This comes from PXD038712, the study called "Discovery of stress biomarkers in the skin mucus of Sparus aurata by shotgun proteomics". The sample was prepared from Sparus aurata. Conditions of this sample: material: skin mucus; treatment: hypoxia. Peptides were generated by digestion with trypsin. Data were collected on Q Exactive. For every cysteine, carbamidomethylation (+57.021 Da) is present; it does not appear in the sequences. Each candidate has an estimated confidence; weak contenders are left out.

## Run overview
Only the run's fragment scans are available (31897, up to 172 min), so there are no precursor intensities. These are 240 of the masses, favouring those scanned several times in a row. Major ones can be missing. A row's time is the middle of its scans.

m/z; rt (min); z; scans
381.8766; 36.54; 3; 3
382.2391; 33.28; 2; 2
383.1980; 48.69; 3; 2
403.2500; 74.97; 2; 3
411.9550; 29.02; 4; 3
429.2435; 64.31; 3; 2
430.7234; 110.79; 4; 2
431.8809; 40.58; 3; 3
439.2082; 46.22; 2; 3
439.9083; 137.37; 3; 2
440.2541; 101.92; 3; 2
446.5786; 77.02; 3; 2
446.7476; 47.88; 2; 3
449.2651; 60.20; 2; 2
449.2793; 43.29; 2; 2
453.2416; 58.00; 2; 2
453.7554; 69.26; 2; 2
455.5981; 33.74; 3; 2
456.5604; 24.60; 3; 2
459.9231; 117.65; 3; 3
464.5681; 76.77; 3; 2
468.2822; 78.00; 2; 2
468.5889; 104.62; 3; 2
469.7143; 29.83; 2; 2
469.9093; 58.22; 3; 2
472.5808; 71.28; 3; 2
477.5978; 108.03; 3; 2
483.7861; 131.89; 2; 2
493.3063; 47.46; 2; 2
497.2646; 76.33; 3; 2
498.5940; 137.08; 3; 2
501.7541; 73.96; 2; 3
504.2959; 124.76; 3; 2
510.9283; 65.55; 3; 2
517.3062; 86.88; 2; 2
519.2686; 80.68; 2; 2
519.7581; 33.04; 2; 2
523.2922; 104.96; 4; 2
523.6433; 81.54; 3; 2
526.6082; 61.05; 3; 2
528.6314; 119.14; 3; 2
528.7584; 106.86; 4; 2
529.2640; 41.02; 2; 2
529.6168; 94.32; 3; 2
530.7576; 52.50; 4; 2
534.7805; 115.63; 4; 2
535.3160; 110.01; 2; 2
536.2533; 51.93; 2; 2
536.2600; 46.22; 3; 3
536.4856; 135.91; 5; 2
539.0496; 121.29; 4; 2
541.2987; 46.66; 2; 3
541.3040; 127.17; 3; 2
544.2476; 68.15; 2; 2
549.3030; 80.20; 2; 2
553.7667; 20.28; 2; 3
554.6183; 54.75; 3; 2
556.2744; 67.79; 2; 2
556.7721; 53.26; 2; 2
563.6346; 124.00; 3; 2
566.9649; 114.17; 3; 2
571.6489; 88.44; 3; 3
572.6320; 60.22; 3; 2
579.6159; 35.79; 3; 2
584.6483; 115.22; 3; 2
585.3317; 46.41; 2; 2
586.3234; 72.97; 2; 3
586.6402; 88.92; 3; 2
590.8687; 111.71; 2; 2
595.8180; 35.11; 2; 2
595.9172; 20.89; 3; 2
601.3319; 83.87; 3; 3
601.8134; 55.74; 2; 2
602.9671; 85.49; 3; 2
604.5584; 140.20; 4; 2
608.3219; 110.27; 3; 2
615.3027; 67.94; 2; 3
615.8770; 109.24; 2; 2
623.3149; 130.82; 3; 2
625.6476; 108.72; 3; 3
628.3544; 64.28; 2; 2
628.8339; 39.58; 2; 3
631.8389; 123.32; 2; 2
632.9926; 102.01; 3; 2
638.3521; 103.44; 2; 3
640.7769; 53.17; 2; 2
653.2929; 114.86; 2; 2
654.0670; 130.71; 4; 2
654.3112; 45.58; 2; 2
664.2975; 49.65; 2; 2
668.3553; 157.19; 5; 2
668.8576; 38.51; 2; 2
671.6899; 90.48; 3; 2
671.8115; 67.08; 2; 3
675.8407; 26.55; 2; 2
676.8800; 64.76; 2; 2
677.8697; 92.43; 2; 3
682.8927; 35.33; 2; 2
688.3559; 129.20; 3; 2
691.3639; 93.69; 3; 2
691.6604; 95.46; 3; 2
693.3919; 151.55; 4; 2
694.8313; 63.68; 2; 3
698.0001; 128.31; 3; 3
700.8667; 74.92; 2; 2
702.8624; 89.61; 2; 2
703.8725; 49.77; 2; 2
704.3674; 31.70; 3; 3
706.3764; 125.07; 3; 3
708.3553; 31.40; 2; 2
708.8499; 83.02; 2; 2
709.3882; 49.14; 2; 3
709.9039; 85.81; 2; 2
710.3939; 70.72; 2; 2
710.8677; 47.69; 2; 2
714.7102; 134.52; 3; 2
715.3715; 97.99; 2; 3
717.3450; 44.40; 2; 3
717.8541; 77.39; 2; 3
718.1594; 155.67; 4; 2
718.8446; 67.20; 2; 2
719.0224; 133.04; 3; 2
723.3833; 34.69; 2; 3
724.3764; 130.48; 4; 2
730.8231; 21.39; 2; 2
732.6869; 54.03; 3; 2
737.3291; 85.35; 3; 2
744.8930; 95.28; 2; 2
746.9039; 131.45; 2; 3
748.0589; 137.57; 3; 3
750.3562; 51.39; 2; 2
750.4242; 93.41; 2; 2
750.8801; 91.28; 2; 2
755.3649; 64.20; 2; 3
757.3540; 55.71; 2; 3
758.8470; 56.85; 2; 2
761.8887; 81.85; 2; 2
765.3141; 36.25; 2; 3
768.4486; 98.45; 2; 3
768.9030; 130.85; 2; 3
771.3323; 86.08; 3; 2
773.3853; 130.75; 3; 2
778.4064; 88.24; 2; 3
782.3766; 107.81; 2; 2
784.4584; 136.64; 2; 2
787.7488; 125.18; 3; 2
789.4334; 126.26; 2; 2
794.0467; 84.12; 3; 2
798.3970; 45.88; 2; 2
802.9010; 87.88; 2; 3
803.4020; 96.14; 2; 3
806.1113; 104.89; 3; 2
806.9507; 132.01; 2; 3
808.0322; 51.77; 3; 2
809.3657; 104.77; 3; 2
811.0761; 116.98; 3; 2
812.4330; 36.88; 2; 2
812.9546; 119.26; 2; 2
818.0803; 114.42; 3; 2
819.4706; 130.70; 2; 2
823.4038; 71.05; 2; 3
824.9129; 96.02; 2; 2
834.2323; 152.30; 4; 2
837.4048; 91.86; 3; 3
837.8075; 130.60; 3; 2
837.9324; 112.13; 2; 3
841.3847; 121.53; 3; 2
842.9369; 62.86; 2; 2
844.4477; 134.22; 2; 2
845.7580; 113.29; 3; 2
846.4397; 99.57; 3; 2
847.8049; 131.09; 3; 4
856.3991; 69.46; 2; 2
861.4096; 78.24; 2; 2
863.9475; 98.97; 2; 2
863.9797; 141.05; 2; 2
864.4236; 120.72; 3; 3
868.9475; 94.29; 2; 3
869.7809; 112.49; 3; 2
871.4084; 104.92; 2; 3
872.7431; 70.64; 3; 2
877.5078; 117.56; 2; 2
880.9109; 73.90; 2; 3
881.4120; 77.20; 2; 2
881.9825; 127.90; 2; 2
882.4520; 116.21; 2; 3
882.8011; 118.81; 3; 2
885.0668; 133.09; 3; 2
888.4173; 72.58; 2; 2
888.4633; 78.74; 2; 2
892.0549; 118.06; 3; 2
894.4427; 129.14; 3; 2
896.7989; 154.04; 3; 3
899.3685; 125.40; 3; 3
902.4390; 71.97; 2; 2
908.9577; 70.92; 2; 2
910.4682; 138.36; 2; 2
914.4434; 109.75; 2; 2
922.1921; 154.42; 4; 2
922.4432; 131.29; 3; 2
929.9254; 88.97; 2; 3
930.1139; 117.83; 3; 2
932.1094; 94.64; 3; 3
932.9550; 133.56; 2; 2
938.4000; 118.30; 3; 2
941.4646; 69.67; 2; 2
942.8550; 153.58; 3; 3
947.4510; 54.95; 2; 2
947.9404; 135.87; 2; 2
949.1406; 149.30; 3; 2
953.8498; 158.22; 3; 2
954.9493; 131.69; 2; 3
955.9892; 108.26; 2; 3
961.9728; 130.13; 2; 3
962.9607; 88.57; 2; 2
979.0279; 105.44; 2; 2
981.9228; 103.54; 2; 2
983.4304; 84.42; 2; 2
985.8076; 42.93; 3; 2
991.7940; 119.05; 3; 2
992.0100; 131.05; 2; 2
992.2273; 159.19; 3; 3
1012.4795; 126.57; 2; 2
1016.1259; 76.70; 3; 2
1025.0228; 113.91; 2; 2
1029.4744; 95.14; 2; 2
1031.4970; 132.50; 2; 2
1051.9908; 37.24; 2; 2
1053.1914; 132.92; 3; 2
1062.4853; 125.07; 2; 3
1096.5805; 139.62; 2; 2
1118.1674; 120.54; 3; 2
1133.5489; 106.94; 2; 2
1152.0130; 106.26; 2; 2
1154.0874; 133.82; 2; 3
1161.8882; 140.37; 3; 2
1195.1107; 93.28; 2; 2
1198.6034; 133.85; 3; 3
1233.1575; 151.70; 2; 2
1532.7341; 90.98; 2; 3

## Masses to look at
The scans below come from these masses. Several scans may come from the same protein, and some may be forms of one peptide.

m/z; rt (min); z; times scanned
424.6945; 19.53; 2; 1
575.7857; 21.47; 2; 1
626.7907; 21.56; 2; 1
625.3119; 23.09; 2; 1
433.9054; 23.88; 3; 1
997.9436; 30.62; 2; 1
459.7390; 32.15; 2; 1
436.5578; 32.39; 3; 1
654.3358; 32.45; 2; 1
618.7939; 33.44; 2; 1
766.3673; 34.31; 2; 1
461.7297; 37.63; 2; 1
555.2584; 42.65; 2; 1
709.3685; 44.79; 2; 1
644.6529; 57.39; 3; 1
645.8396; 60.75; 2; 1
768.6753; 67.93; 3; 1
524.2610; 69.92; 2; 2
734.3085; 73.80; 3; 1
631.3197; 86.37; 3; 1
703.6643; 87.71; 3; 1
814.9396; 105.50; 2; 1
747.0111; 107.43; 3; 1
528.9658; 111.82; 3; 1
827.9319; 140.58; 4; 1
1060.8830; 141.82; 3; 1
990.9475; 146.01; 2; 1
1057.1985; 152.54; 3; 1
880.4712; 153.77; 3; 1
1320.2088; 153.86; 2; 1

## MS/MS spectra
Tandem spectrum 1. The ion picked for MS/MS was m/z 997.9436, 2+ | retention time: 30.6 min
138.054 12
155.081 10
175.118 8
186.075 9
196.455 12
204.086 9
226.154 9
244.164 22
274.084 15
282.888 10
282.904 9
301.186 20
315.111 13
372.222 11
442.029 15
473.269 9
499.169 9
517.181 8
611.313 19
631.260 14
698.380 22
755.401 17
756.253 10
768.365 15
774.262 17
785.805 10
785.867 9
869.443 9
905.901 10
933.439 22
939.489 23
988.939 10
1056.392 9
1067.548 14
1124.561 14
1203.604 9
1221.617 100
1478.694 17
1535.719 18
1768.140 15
Annotated peaks: 244.164 (y2), 301.186 (y3), 372.222 (y4), 473.269 (y5), 698.380 (y8), 755.401 (y9), 939.489 (y11), 1067.548 (y13), 1124.561 (y14), 1221.617 (y15), 611.313 (y15++), 1478.694 (y17), 1535.719 (y18), 768.365 (y18++), 517.181 (b7), 774.262 (b9), 1056.392 (b13), 226.154 (y2-H2O), 1203.604 (y15-H2O), 499.169 (b7-H2O), 756.253 (b9-H2O), 988.939 (precursor-H2O++), 155.081 (internal GP), 315.111 (internal CGP)
Candidate peptides: {"GGAGGCGPCPGAGPSGPGATAGPK": "99%"}

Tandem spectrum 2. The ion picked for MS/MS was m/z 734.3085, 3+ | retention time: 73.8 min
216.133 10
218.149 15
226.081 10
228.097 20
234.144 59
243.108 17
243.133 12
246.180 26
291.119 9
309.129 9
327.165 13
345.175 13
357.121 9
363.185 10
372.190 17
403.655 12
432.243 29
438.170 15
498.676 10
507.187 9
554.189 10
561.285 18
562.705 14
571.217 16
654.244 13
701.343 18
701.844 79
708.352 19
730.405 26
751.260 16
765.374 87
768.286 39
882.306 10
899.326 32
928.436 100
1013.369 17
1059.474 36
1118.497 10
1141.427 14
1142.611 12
Annotated peaks: 246.180 (y2), 432.243 (y4), 561.285 (y5), 708.352 (y6), 765.374 (y7), 928.436 (y8), 1059.474 (y9), 309.129 (b3), 438.170 (b4), 654.244 (b6), 768.286 (b7), 899.326 (b8), 1013.369 (b9), 507.187 (b9++), 1141.427 (b10), 571.217 (b10++), 291.119 (b3-H2O), 751.260 (b7-NH3), 882.306 (b8-NH3), 498.676 (b9-NH3++), 562.705 (b10-NH3++), 243.108 (internal NQ)
Candidate peptides: {"GNHETDNMNQMYGFEGEVK at M+1": "99%"}

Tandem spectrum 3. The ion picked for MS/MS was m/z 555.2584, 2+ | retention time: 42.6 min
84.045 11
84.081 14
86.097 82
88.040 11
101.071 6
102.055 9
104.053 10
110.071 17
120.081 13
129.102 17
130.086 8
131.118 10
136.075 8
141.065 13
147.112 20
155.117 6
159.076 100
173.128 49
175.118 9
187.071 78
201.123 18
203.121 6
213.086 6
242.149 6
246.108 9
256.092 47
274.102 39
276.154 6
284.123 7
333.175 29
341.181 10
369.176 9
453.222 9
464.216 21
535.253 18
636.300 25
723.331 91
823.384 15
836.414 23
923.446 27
Annotated peaks: 147.112 (y1), 276.154 (y2), 333.175 (y3), 464.216 (y4), 535.253 (y5), 636.300 (y6), 723.331 (y7), 836.414 (y8), 923.446 (y9), 187.071 (b2), 274.102 (b3), 129.102 (y1-H2O), 130.086 (y1-NH3), 453.222 (y9-H2O++), 256.092 (b3-H2O), 369.176 (b4-H2O), 88.040 (a1), 159.076 (a2), 246.108 (a3), 173.128 (internal SL-CO), 201.123 (internal SL), 84.045 (immonium E-H2O), 84.081 (immonium K-NH3), 86.097 (immonium L/I), 102.055 (immonium E), 104.053 (immonium M)
Candidate peptides: {"DASLSTAMGEK": "99%"}

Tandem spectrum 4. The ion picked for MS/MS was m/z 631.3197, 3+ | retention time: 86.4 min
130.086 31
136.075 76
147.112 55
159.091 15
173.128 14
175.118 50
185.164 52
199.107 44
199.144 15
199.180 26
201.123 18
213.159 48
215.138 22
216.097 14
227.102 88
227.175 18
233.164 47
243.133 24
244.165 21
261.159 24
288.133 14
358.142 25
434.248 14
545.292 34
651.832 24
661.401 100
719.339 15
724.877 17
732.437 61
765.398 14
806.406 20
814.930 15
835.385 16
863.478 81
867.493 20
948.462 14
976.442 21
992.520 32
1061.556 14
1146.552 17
Annotated peaks: 147.112 (y1), 976.442 (y8), 1146.552 (y10), 719.339 (y13++), 213.159 (b2), 130.086 (y1-NH3), 185.164 (a2), 136.075 (immonium Y)
Candidate peptides: {"VLLEYGAGINTHSNEFK": "90%"}

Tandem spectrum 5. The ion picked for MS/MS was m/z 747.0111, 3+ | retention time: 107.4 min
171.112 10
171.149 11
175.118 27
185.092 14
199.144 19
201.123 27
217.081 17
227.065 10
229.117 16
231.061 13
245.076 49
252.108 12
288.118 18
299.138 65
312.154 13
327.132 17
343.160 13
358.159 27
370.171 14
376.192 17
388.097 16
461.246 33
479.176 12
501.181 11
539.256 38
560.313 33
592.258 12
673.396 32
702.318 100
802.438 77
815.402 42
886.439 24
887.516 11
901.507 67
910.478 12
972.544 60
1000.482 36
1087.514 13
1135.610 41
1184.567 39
Annotated peaks: 175.118 (y1), 376.192 (y3), 539.256 (y4), 702.318 (y5), 815.402 (y6), 886.439 (y7), 1000.482 (y8), 1087.514 (y9), 1184.567 (y10), 327.132 (b2), 299.138 (a2), 288.118 (internal SEA), 343.160 (internal DLN), 370.171 (internal PSNA)
Candidate peptides: {"YYSEAVDLNPSNAIYYSNR": "90%"}

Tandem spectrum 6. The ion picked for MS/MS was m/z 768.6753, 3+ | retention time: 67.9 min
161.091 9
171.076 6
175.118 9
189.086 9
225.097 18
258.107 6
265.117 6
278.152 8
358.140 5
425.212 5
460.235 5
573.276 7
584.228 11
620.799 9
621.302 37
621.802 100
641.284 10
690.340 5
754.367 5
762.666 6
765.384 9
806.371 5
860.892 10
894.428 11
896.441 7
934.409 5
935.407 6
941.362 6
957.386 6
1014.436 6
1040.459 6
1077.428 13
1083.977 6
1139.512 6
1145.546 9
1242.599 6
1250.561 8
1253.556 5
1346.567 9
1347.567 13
Annotated peaks: 278.152 (y2), 460.235 (y7++), 1250.561 (y10), 860.892 (y14++), 1040.459 (y17++), 1083.977 (y18++), 225.097 (b2), 584.228 (b5), 941.362 (b8), 957.386 (b16++), 762.666 (precursor-H2O+++), 358.140 (internal EPM)
Candidate peptides: {"HSTEEPMELSEDERNELMK": "90%"}

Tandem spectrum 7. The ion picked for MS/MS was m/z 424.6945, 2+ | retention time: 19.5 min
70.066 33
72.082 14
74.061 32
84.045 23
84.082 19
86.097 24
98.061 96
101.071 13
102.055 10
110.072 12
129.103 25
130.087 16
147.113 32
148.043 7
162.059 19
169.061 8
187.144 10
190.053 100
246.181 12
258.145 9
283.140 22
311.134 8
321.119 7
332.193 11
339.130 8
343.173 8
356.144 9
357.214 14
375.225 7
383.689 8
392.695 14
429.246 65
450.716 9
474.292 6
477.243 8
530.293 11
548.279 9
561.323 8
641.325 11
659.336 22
Annotated peaks: 147.113 (y1), 332.193 (y3), 429.246 (y4), 530.293 (y5), 659.336 (y6), 190.053 (b1), 129.103 (y1-H2O), 130.087 (y1-NH3), 258.145 (y2-NH3), 641.325 (y6-H2O), 356.144 (b3-CH4SO), 162.059 (a1), 392.695 (precursor-CH4SO++), 283.140 (internal PGQ), 70.066 (immonium P), 74.061 (immonium T), 84.045 (immonium E-H2O), 84.082 (immonium K-NH3), 101.071 (immonium Q), 102.055 (immonium E)
Candidate peptides: {"[Acetyl]-M[Oxidation]ETPGQK": "99%"}

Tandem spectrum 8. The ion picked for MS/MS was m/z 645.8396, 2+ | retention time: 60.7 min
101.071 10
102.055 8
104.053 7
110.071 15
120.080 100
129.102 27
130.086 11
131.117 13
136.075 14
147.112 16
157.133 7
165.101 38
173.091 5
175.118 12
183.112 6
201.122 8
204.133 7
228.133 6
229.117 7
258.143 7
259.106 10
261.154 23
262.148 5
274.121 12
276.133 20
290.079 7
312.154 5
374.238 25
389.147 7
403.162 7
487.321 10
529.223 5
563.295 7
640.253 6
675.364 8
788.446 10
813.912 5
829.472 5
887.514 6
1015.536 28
Annotated peaks: 147.112 (y1), 204.133 (y2), 261.154 (y3), 374.238 (y4), 487.321 (y5), 829.472 (y8), 1015.536 (y10), 276.133 (b2), 129.102 (y1-H2O), 130.086 (y1-NH3), 563.295 (y11-H2O++), 259.106 (b2-NH3), 228.133 (internal IGG), 101.071 (immonium Q), 102.055 (immonium E), 120.080 (immonium F)
Candidate peptides: {"FQGEENVIIGGK": "99%"}

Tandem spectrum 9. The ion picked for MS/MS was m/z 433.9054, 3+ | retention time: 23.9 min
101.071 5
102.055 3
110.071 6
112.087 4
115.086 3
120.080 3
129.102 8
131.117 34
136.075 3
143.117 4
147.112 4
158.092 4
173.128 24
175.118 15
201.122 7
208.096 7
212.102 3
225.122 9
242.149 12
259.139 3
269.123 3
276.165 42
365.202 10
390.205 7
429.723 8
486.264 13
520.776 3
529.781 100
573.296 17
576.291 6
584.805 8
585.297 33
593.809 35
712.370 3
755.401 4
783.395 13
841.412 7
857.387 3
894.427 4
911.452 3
Annotated peaks: 175.118 (y1), 276.165 (y2), 573.296 (y5), 365.202 (y6++), 429.723 (y7++), 486.264 (y8++), 529.781 (y9++), 593.809 (y10++), 242.149 (b2), 158.092 (y1-NH3), 259.139 (y2-NH3), 712.370 (y6-NH3), 841.412 (y7-NH3), 520.776 (y9-H2O++), 584.805 (y10-H2O++), 585.297 (y10-NH3++), 225.122 (b2-NH3), 173.128 (internal SI-CO), 201.122 (internal SI), 101.071 (immonium Q), 102.055 (immonium E), 112.087 (immonium R-NH3)
Candidate peptides: {"LQSIERPAETR": "99%"}

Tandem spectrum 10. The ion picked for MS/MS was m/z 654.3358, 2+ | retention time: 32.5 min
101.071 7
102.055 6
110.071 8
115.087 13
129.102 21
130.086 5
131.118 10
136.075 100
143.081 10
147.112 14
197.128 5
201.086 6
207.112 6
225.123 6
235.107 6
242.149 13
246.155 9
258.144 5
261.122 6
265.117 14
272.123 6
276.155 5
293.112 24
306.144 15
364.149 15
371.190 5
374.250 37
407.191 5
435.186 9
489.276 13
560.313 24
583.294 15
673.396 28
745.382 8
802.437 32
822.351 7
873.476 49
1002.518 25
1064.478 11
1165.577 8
Annotated peaks: 147.112 (y1), 374.250 (y3), 489.276 (y4), 560.313 (y5), 673.396 (y6), 802.437 (y7), 873.476 (y8), 1002.518 (y9), 1165.577 (y10), 583.294 (y10++), 143.081 (b2), 306.144 (b3), 435.186 (b4), 129.102 (y1-H2O), 130.086 (y1-NH3), 115.087 (a2), 407.191 (a4), 201.086 (internal EA), 207.112 (internal AY-CO), 235.107 (internal AY), 265.117 (internal YE-CO), 293.112 (internal YE), 364.149 (internal AYE), 371.190 (internal LADA), 102.055 (immonium E), 136.075 (immonium Y)
Candidate peptides: {"AAYEAELADARK": "99%"}

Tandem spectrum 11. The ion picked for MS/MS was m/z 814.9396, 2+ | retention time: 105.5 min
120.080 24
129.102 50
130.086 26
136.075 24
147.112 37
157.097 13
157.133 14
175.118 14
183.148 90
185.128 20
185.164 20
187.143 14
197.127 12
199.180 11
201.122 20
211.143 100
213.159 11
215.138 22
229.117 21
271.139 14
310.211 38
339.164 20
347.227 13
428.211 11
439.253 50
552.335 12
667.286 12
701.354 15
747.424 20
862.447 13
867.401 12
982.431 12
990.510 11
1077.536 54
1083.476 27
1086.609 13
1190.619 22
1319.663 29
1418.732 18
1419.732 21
Annotated peaks: 147.112 (y1), 347.227 (y3), 747.424 (y7), 862.447 (y8), 990.510 (y9), 1077.536 (y10), 1190.619 (y11), 1319.663 (y12), 1418.732 (y13), 211.143 (b2), 310.211 (b3), 439.253 (b4), 552.335 (b5), 129.102 (y1-H2O), 130.086 (y1-NH3), 701.354 (y13-NH3++), 183.148 (a2), 185.164 (internal LV-CO), 187.143 (internal TL-CO), 197.127 (internal TL-H2O), 201.122 (internal IS), 213.159 (internal LV), 215.138 (internal TL), 229.117 (internal VE), 1419.732 (y13 isotope)
Candidate peptides: {"PLVEISQDGETLSIK": "99%"}

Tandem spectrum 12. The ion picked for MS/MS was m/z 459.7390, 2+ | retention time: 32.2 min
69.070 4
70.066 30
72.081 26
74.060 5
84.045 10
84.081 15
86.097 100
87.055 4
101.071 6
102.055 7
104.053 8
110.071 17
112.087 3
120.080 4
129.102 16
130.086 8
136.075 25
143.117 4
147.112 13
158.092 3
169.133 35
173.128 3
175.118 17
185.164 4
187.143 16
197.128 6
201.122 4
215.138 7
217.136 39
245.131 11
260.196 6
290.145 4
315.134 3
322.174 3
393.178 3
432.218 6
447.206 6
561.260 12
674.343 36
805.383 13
Annotated peaks: 175.118 (y1), 432.218 (y3), 561.260 (y4), 674.343 (y5), 805.383 (y6), 245.131 (b2), 158.092 (y1-NH3), 217.136 (a2), 84.045 (immonium E-H2O), 86.097 (immonium L/I), 101.071 (immonium Q), 102.055 (immonium E), 104.053 (immonium M), 112.087 (immonium R-NH3)
Candidate peptides: {"IMLEQER": "99%"}

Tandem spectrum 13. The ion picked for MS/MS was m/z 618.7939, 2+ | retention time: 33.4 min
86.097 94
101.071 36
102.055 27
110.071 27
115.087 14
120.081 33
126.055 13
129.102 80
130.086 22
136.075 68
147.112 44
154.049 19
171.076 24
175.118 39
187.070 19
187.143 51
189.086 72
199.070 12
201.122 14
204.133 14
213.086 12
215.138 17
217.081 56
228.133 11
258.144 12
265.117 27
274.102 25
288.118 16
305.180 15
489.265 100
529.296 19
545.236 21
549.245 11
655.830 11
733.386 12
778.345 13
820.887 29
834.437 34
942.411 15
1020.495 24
Annotated peaks: 147.112 (y1), 204.133 (y2), 305.180 (y3), 489.265 (y5), 733.386 (y7), 834.437 (y8), 1020.495 (y10), 217.081 (b2), 274.102 (b3), 129.102 (y1-H2O), 130.086 (y1-NH3), 199.070 (b2-H2O), 189.086 (a2), 187.070 (internal EG), 187.143 (internal TI-CO), 215.138 (internal TI), 288.118 (internal GET), 86.097 (immonium L/I), 102.055 (immonium E)
Candidate peptides: {"SEGETIMPSTGK": "99%"}

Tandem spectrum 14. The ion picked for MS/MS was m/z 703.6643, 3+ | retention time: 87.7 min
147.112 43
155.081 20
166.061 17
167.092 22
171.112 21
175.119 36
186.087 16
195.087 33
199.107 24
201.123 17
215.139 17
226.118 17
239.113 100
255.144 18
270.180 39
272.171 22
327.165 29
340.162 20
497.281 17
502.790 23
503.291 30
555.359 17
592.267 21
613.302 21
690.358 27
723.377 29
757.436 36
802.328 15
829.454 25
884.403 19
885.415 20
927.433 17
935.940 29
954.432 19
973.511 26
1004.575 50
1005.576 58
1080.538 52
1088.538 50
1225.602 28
Annotated peaks: 175.119 (y1), 272.171 (y2), 555.359 (y5), 757.436 (y7), 973.511 (y9), 1088.538 (y10), 1225.602 (y11), 613.302 (y11++), 885.415 (y16++), 935.940 (y17++), 239.113 (b2), 340.162 (b3), 255.144 (y2-NH3), 927.433 (y17-NH3++), 171.112 (internal GI)
Candidate peptides: {"THTMEGNLHDTDAMGIIPR": "99%"}

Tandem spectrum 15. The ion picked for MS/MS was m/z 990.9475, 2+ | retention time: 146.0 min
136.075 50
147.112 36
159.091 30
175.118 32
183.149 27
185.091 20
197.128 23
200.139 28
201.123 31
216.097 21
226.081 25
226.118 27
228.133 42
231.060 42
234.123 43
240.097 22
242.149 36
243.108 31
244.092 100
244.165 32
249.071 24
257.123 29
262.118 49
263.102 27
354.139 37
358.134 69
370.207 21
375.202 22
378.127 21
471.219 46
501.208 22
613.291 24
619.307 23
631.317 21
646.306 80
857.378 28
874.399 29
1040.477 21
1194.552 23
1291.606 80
Annotated peaks: 249.071 (y2), 244.092 (b2), 358.134 (b3), 471.219 (b4), 613.291 (b6), 874.399 (b8), 231.060 (y2-H2O), 226.081 (b2-H2O), 857.378 (b8-NH3), 216.097 (a2), 257.123 (internal AAN), 370.207 (internal LQQ), 375.202 (internal NFL), 378.127 (internal FDD)
Candidate peptides: {"NENLAANFLLQQNFDDD": "90%"}

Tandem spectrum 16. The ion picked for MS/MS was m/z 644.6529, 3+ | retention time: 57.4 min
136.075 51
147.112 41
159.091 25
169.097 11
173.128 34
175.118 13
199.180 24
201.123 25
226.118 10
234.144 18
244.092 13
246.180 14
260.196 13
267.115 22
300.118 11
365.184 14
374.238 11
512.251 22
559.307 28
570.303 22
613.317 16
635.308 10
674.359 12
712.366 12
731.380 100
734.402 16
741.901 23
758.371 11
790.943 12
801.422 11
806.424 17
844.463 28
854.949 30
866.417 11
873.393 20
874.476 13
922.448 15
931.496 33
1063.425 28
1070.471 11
Annotated peaks: 147.112 (y1), 246.180 (y2), 374.238 (y3), 674.359 (y5), 731.380 (y6), 844.463 (y7), 931.496 (y8), 866.417 (y15++), 201.123 (b2), 758.371 (b7), 873.393 (b8), 1070.471 (b10-H2O), 173.128 (a2), 244.092 (internal DQ), 159.091 (immonium W)
Candidate peptides: {"LSNKADEDQSLGNWQVK": "99%"}

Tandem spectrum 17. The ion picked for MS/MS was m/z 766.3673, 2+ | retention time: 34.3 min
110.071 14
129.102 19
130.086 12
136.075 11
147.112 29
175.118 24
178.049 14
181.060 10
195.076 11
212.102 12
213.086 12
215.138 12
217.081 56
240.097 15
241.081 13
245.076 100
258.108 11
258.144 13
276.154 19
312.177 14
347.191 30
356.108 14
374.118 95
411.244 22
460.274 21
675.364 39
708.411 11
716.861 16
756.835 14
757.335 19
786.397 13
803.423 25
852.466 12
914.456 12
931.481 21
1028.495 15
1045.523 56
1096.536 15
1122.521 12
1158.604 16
Annotated peaks: 147.112 (y1), 276.154 (y2), 347.191 (y3), 460.274 (y4), 675.364 (y6), 803.423 (y7), 931.481 (y8), 1045.523 (y9), 1158.604 (y10), 245.076 (b2), 374.118 (b3), 129.102 (y1-H2O), 130.086 (y1-NH3), 258.144 (y2-H2O), 786.397 (y7-NH3), 914.456 (y8-NH3), 1028.495 (y9-NH3), 356.108 (b3-H2O), 217.081 (a2)
Candidate peptides: {"DEEINQQSQLAEK": "99%"}

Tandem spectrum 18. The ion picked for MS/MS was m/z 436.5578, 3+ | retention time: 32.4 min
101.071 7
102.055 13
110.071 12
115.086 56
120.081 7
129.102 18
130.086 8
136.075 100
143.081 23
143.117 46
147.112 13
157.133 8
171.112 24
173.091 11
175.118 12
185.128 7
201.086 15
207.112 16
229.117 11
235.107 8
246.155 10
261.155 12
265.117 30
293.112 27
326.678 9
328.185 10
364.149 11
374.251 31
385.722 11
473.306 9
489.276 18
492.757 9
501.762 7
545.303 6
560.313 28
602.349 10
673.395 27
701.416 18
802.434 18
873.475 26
The same neutral mass as scan 10, in a different charge state and at about the same time. The peaks in common include that scan's b2, y1, y3, y4, y5, y6, y7 and y8.
Annotated peaks: 147.112 (y1), 374.251 (y3), 489.276 (y4), 560.313 (y5), 673.395 (y6), 802.434 (y7), 873.475 (y8), 501.762 (y9++), 143.081 (b2), 129.102 (y1-H2O), 130.086 (y1-NH3), 492.757 (y9-H2O++), 115.086 (a2), 157.133 (internal LA-CO), 173.091 (internal EA-CO), 185.128 (internal LA), 201.086 (internal EA), 207.112 (internal AY-CO), 235.107 (internal AY), 265.117 (internal YE-CO), 293.112 (internal YE), 364.149 (internal AYE), 102.055 (immonium E), 136.075 (immonium Y)
Candidate peptides: {"AAYEAELADARK": "99%"}

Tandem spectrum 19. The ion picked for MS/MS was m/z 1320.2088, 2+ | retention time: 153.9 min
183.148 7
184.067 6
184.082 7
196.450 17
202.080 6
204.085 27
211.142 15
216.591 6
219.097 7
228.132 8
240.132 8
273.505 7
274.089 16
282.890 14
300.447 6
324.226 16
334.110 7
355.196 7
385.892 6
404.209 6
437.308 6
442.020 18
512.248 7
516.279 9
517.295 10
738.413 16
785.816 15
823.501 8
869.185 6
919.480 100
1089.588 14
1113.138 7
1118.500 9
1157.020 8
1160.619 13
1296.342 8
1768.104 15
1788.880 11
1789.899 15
Annotated peaks: 404.209 (y3), 517.295 (y4), 919.480 (y8), 1089.588 (y10), 1160.619 (y11), 1788.880 (y17), 512.248 (b4), 738.413 (b6), 324.226 (internal PLL), 355.196 (internal GIPS), 437.308 (internal PLLL), 516.279 (internal PSAFL), 1789.899 (y17 isotope)
Candidate peptides: {"DLWPLLLSAQDNIAGIPSAFLEQK": "90%"}

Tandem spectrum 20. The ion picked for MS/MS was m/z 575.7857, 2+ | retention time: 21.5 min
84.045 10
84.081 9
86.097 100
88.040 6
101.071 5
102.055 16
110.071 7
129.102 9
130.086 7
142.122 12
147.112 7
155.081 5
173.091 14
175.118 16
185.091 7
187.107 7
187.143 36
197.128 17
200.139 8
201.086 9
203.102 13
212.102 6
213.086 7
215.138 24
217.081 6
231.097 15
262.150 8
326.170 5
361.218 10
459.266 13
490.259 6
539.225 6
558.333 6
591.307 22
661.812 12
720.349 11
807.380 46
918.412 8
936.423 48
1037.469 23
Annotated peaks: 175.118 (y1), 262.150 (y2), 361.218 (y3), 490.259 (y4), 591.307 (y5), 720.349 (y6), 807.380 (y7), 936.423 (y8), 1037.469 (y9), 215.138 (b2), 918.412 (y8-H2O), 197.128 (b2-H2O), 326.170 (b3-H2O), 187.143 (a2), 187.107 (internal VS), 203.102 (internal TE-CO), 213.086 (internal TE-H2O), 217.081 (internal ES), 231.097 (internal TE), 84.045 (immonium E-H2O), 86.097 (immonium L/I), 102.055 (immonium E)
Candidate peptides: {"ITESETEVSR": "99%"}

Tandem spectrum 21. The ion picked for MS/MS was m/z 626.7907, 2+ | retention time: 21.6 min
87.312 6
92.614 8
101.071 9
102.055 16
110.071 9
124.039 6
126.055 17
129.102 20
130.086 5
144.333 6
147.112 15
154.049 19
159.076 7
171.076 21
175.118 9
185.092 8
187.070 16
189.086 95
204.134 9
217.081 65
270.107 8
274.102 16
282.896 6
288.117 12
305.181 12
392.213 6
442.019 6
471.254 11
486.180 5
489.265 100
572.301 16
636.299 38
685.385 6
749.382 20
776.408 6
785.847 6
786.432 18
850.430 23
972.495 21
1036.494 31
Compared with scan 13, this peptide measures about 15.99 Da heavier. Recurring here: that scan's b2, b3, y1, y2, y3 and y5. Moved by the same mass: that scan's y7 to 749.382, y8 to 850.430, y10 to 1036.494.
Annotated peaks: 147.112 (y1), 204.134 (y2), 305.181 (y3), 392.213 (y4), 489.265 (y5), 636.299 (y6), 749.382 (y7), 850.430 (y8), 1036.494 (y10), 217.081 (b2), 274.102 (b3), 129.102 (y1-H2O), 130.086 (y1-NH3), 471.254 (y5-H2O), 572.301 (y6-CH4SO), 685.385 (y7-CH4SO), 786.432 (y8-CH4SO), 972.495 (y10-CH4SO), 486.180 (b5-H2O), 189.086 (a2), 159.076 (internal TG), 185.092 (internal PS), 187.070 (internal EG), 270.107 (internal GET-H2O), 288.117 (internal GET), 102.055 (immonium E)
Candidate peptides: {"SEGETIM[Oxidation]PSTGK": "99%"}

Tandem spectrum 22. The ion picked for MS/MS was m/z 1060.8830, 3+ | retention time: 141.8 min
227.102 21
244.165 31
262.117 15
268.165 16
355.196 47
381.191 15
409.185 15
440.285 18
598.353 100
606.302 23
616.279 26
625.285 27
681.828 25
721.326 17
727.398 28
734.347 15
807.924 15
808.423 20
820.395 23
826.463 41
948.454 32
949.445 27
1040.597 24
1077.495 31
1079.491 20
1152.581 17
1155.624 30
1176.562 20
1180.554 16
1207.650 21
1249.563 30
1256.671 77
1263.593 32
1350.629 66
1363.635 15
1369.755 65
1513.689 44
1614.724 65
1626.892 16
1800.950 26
Annotated peaks: 244.165 (y2), 598.353 (y5), 727.398 (y6), 826.463 (y7), 1040.597 (y9), 1155.624 (y10), 1256.671 (y11), 1369.755 (y12), 1626.892 (y15), 1800.950 (y17), 268.165 (b3), 820.395 (b9), 948.454 (b11), 1079.491 (b12), 355.196 (y6-H2O++), 1249.563 (b14-H2O), 227.102 (internal EP), 262.117 (internal FGG), 409.185 (internal FGGF)
Candidate peptides: {"VPAFGGFGSAGMTSISSGSIITDTIVEPEKPK": "90%"}

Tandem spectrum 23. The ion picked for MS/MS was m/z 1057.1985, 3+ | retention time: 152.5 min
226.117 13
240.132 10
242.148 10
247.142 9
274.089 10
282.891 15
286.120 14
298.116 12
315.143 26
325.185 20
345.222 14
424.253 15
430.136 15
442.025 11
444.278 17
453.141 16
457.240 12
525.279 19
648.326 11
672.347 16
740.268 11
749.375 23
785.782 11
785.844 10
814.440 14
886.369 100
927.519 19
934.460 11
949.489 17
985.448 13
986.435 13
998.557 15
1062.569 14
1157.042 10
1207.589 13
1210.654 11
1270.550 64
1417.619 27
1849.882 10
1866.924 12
Annotated peaks: 457.240 (y3), 315.143 (y5++), 886.369 (y7), 985.448 (y8), 1270.550 (y11), 1417.619 (y12), 814.440 (b8), 927.519 (b9), 998.557 (b10), 242.148 (internal GAL), 286.120 (internal PGM), 325.185 (internal PNI), 424.253 (internal PNIV), 430.136 (internal PCGD), 525.279 (internal PIWQ), 672.347 (internal PIWQF), 740.268 (internal PCGDFY)
Candidate peptides: {"YPNIVVGALAASAPIWQFPGMVPCGDFYK at M+1": "90%"}

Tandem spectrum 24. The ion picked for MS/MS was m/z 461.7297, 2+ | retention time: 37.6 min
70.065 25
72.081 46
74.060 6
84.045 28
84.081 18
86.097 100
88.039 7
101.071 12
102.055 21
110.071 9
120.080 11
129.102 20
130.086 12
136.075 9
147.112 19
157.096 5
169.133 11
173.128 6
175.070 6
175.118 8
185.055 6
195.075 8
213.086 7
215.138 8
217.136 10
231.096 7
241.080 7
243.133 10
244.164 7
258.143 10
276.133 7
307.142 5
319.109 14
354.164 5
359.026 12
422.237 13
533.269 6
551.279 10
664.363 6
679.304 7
Annotated peaks: 147.112 (y1), 422.237 (y3), 551.279 (y4), 664.363 (y5), 129.102 (y1-H2O), 130.086 (y1-NH3), 258.143 (y2-NH3), 533.269 (y4-H2O), 241.080 (b2-H2O), 354.164 (b3-H2O), 102.055 (a1), 231.096 (a2), 215.138 (internal EL-CO), 243.133 (internal EL), 276.133 (internal FQ), 84.045 (immonium E-H2O), 84.081 (immonium K-NH3), 86.097 (immonium L/I), 101.071 (immonium Q), 120.080 (immonium F)
Candidate peptides: {"EELEFQK": "98%"}

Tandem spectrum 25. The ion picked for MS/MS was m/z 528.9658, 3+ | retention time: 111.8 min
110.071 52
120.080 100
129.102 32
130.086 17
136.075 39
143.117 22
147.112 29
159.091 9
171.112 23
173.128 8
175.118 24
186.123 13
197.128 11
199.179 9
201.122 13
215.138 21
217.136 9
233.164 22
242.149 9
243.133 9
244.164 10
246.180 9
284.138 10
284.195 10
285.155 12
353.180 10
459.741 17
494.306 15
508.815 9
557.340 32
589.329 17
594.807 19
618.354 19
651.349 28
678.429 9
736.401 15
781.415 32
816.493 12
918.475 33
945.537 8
Annotated peaks: 175.118 (y1), 618.354 (y6), 781.415 (y7), 918.475 (y8), 459.741 (y8++), 594.807 (y11++), 651.349 (y12++), 736.401 (y14++), 171.112 (b2), 284.195 (b3), 143.117 (a2), 197.128 (internal TL-H2O), 215.138 (internal TL), 285.155 (internal LGN), 110.071 (immonium H), 136.075 (immonium Y)
Candidate peptides: {"IGILGNVHYTLTGAR": "99%"}

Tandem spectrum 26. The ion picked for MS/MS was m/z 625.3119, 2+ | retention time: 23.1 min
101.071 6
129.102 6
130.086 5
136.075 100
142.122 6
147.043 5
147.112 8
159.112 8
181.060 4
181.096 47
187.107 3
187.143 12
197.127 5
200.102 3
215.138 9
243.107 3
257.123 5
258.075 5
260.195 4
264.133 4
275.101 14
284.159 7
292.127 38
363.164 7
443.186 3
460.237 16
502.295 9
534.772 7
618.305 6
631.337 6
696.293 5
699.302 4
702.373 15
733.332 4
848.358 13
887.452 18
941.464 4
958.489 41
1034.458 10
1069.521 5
Annotated peaks: 147.112 (y1), 260.195 (y2), 502.295 (y4), 631.337 (y5), 702.373 (y6), 887.452 (y8), 958.489 (y9), 292.127 (b2), 363.164 (b3), 129.102 (y1-H2O), 130.086 (y1-NH3), 941.464 (y9-NH3), 1069.521 (y10-NH3), 534.772 (y10-H2O++), 275.101 (b2-NH3), 264.133 (a2), 200.102 (internal QA), 243.107 (internal NQ), 257.123 (internal QAG), 443.186 (internal QAEN), 101.071 (immonium Q), 136.075 (immonium Y)
Candidate peptides: {"YQAGQAENQIK": "99%"}

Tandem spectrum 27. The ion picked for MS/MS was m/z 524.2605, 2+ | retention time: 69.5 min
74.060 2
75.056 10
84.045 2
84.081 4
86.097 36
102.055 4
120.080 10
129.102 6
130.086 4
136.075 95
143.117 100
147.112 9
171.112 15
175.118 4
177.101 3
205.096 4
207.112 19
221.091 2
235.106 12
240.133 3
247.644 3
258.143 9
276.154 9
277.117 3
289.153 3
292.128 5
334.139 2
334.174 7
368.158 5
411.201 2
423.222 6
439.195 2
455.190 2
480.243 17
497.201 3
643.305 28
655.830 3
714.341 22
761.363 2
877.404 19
Annotated peaks: 147.112 (y1), 276.154 (y2), 423.222 (y3), 480.243 (y4), 643.305 (y5), 714.341 (y6), 877.404 (y7), 171.112 (b2), 334.174 (b3), 129.102 (y1-H2O), 130.086 (y1-NH3), 258.143 (y2-H2O), 143.117 (a2), 177.101 (internal GF-CO), 205.096 (internal GF), 207.112 (internal YA-CO), 221.091 (internal YG), 235.106 (internal YA), 277.117 (internal FE), 292.128 (internal AYG), 334.139 (internal GFE), 368.158 (internal YGF), 439.195 (internal AYGF), 455.190 (internal YAYG), 497.201 (internal YGFE), 84.045 (immonium E-H2O), 84.081 (immonium K-NH3), 86.097 (immonium L/I), 102.055 (immonium E), 120.080 (immonium F), 136.075 (immonium Y)
Candidate peptides: {"GIYAYGFEK": "90%"}

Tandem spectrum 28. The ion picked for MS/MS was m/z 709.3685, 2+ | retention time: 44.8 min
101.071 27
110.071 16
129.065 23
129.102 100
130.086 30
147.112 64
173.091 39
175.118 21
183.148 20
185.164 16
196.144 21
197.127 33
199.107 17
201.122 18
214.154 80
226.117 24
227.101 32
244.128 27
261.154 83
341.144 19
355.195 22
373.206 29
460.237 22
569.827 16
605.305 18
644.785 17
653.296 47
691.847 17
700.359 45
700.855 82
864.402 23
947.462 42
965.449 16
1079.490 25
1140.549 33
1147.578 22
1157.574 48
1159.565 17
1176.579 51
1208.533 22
Annotated peaks: 147.112 (y1), 261.154 (y2), 1176.579 (y10), 1157.574 (b10), 129.102 (y1-H2O), 130.086 (y1-NH3), 244.128 (y2-NH3), 1159.565 (y10-NH3), 1140.549 (b10-NH3), 101.071 (a1), 214.154 (a2), 700.359 (precursor-H2O++), 700.855 (precursor-NH3++), 201.122 (internal IS)
Candidate peptides: {"QISSLRDELDNK": "90%"}

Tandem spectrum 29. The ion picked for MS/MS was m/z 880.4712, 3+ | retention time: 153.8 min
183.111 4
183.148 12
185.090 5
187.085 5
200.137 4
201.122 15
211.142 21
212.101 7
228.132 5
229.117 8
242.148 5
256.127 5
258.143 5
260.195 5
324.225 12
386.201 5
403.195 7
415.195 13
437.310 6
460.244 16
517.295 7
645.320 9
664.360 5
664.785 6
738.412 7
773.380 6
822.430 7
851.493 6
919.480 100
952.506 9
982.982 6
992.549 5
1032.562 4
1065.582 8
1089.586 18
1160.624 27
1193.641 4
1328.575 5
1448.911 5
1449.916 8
The same neutral mass as scan 19, in a different charge state and at about the same time. Shared peaks include scan 19's b6, y4, y8, y10 and y11.
Annotated peaks: 517.295 (y4), 664.360 (y5), 822.430 (y7), 919.480 (y8), 460.244 (y8++), 1032.562 (y9), 1089.586 (y10), 1160.624 (y11), 229.117 (b2), 415.195 (b3), 738.412 (b6), 851.493 (b7), 258.143 (y2-NH3), 386.201 (y3-H2O), 201.122 (a2), 183.148 (internal PL-CO), 185.090 (internal PS), 200.137 (internal NI-CO), 211.142 (internal PL), 228.132 (internal NI), 242.148 (internal IAG), 256.127 (internal PSA), 324.225 (internal PLL), 403.195 (internal PSAF), 437.310 (internal PLLL), 645.320 (internal PSAFLE)
Candidate peptides: {"DLWPLLLSAQDNIAGIPSAFLEQK": "90%"}

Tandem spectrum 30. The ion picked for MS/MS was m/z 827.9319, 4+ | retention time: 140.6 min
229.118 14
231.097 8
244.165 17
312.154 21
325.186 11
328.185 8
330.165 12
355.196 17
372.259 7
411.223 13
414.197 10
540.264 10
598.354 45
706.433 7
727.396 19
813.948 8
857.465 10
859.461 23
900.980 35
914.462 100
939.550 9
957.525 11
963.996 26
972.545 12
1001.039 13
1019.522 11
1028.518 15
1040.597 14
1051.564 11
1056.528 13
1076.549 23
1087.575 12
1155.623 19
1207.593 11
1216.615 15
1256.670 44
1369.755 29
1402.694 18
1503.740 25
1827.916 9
Relative to scan 22, the neutral mass is about 128.07 Da heavier. The peaks in common include scan 22's y2, y5, y6, y9, y10, y11 and y12. Shifted by that mass: that scan's b11 to 1076.549 (b12 here).
Annotated peaks: 244.165 (y2), 372.259 (y3), 598.354 (y5), 727.396 (y6), 939.550 (y8), 1040.597 (y9), 1155.623 (y10), 1256.670 (y11), 1369.755 (y12), 813.948 (y15++), 857.465 (y16++), 900.980 (y17++), 957.525 (y18++), 1001.039 (y19++), 1051.564 (y20++), 1019.522 (b11), 1076.549 (b12), 1207.593 (b13), 355.196 (y6-H2O++), 229.118 (internal VE), 312.154 (internal ITD-H2O), 330.165 (internal ITD)
Candidate peptides: {"KVPAFGGFGSAGMTSISSGSIITDTIVEPEKPK": "99%"}

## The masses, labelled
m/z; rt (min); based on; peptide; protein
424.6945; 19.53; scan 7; [Acetyl]-M[Oxidation]ETPGQK; LMNA
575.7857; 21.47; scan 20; ITESETEVSR; a variant or close relative of LMNA
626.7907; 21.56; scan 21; SEGETIM[Oxidation]PSTGK; ARCN1
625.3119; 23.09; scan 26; YQAGQAENQIK; trim35-28
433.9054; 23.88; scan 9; LQSIERPAETR; LIM domain and actin-binding protein 1-like (A0A671YEX2)
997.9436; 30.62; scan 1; GGAGGCGPCPGAGPSGPGATAGPK; R3HDM2
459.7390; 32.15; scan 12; IMLEQER; KIF5B
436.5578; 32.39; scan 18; AAYEAELADARK; LMNA
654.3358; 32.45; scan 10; AAYEAELADARK; LMNA
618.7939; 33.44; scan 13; SEGETIMPSTGK; ARCN1
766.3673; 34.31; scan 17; DEEINQQSQLAEK; KIF5B
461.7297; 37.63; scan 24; EELEFQK; LMNA
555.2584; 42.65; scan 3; DASLSTAMGEK; LMNA
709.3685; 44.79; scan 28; QISSLRDELDNK; KIF5B
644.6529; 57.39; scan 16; LSNKADEDQSLGNWQVK; LMNA
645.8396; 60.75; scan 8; FQGEENVIIGGK; KIF5B
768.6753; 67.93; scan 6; HSTEEPMELSEDERNELMK; USP47
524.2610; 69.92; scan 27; GIYAYGFEK; RNA helicase (A0A671XKQ0)
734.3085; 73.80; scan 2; GNHETDNMNQMYGFEGEVK at M+1; PPP5C
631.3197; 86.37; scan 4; VLLEYGAGINTHSNEFK; ANKHD1
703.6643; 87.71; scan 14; THTMEGNLHDTDAMGIIPR; KIF5B
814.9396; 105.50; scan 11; PLVEISQDGETLSIK; CRABP2
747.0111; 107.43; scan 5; YYSEAVDLNPSNAIYYSNR; PPP5C
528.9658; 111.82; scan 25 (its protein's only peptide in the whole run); IGILGNVHYTLTGAR; bpifcl (rests on one peptide)
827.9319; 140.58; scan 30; KVPAFGGFGSAGMTSISSGSIITDTIVEPEKPK; ARCN1
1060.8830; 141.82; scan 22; VPAFGGFGSAGMTSISSGSIITDTIVEPEKPK; ARCN1
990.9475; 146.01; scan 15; NENLAANFLLQQNFDDD; RAD23B
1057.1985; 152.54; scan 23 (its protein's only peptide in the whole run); YPNIVVGALAASAPIWQFPGMVPCGDFYK at M+1; PRCP (rests on one peptide)
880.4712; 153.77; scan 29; DLWPLLLSAQDNIAGIPSAFLEQK; srrm1
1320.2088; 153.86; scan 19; DLWPLLLSAQDNIAGIPSAFLEQK; srrm1

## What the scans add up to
- Scans 2 and 5: 2 peptides of Serine/threonine-protein phosphatase (PPP5C, A0A671WSR5). These scans cover residues 42-60 and 294-312 of its 491 residues.
- Scans 3, 7, 10, 16, 18, 20 and 24: 6 peptides of Lamin A (LMNA, A0A671W445) or of its close relatives.
- Scans 8, 12, 14, 17 and 28: 5 peptides of Kinesin-like protein (KIF5B, A0A671WMP3). These scans cover residues 33-44, 92-110, 434-446, 713-724 and 738-744 of its 963 residues.
- Scans 13, 21, 22 and 30: 3 peptides of Coatomer subunit delta (ARCN1, A0A671UKN7). These scans cover residues 191-223 and 256-267 of its 522 residues.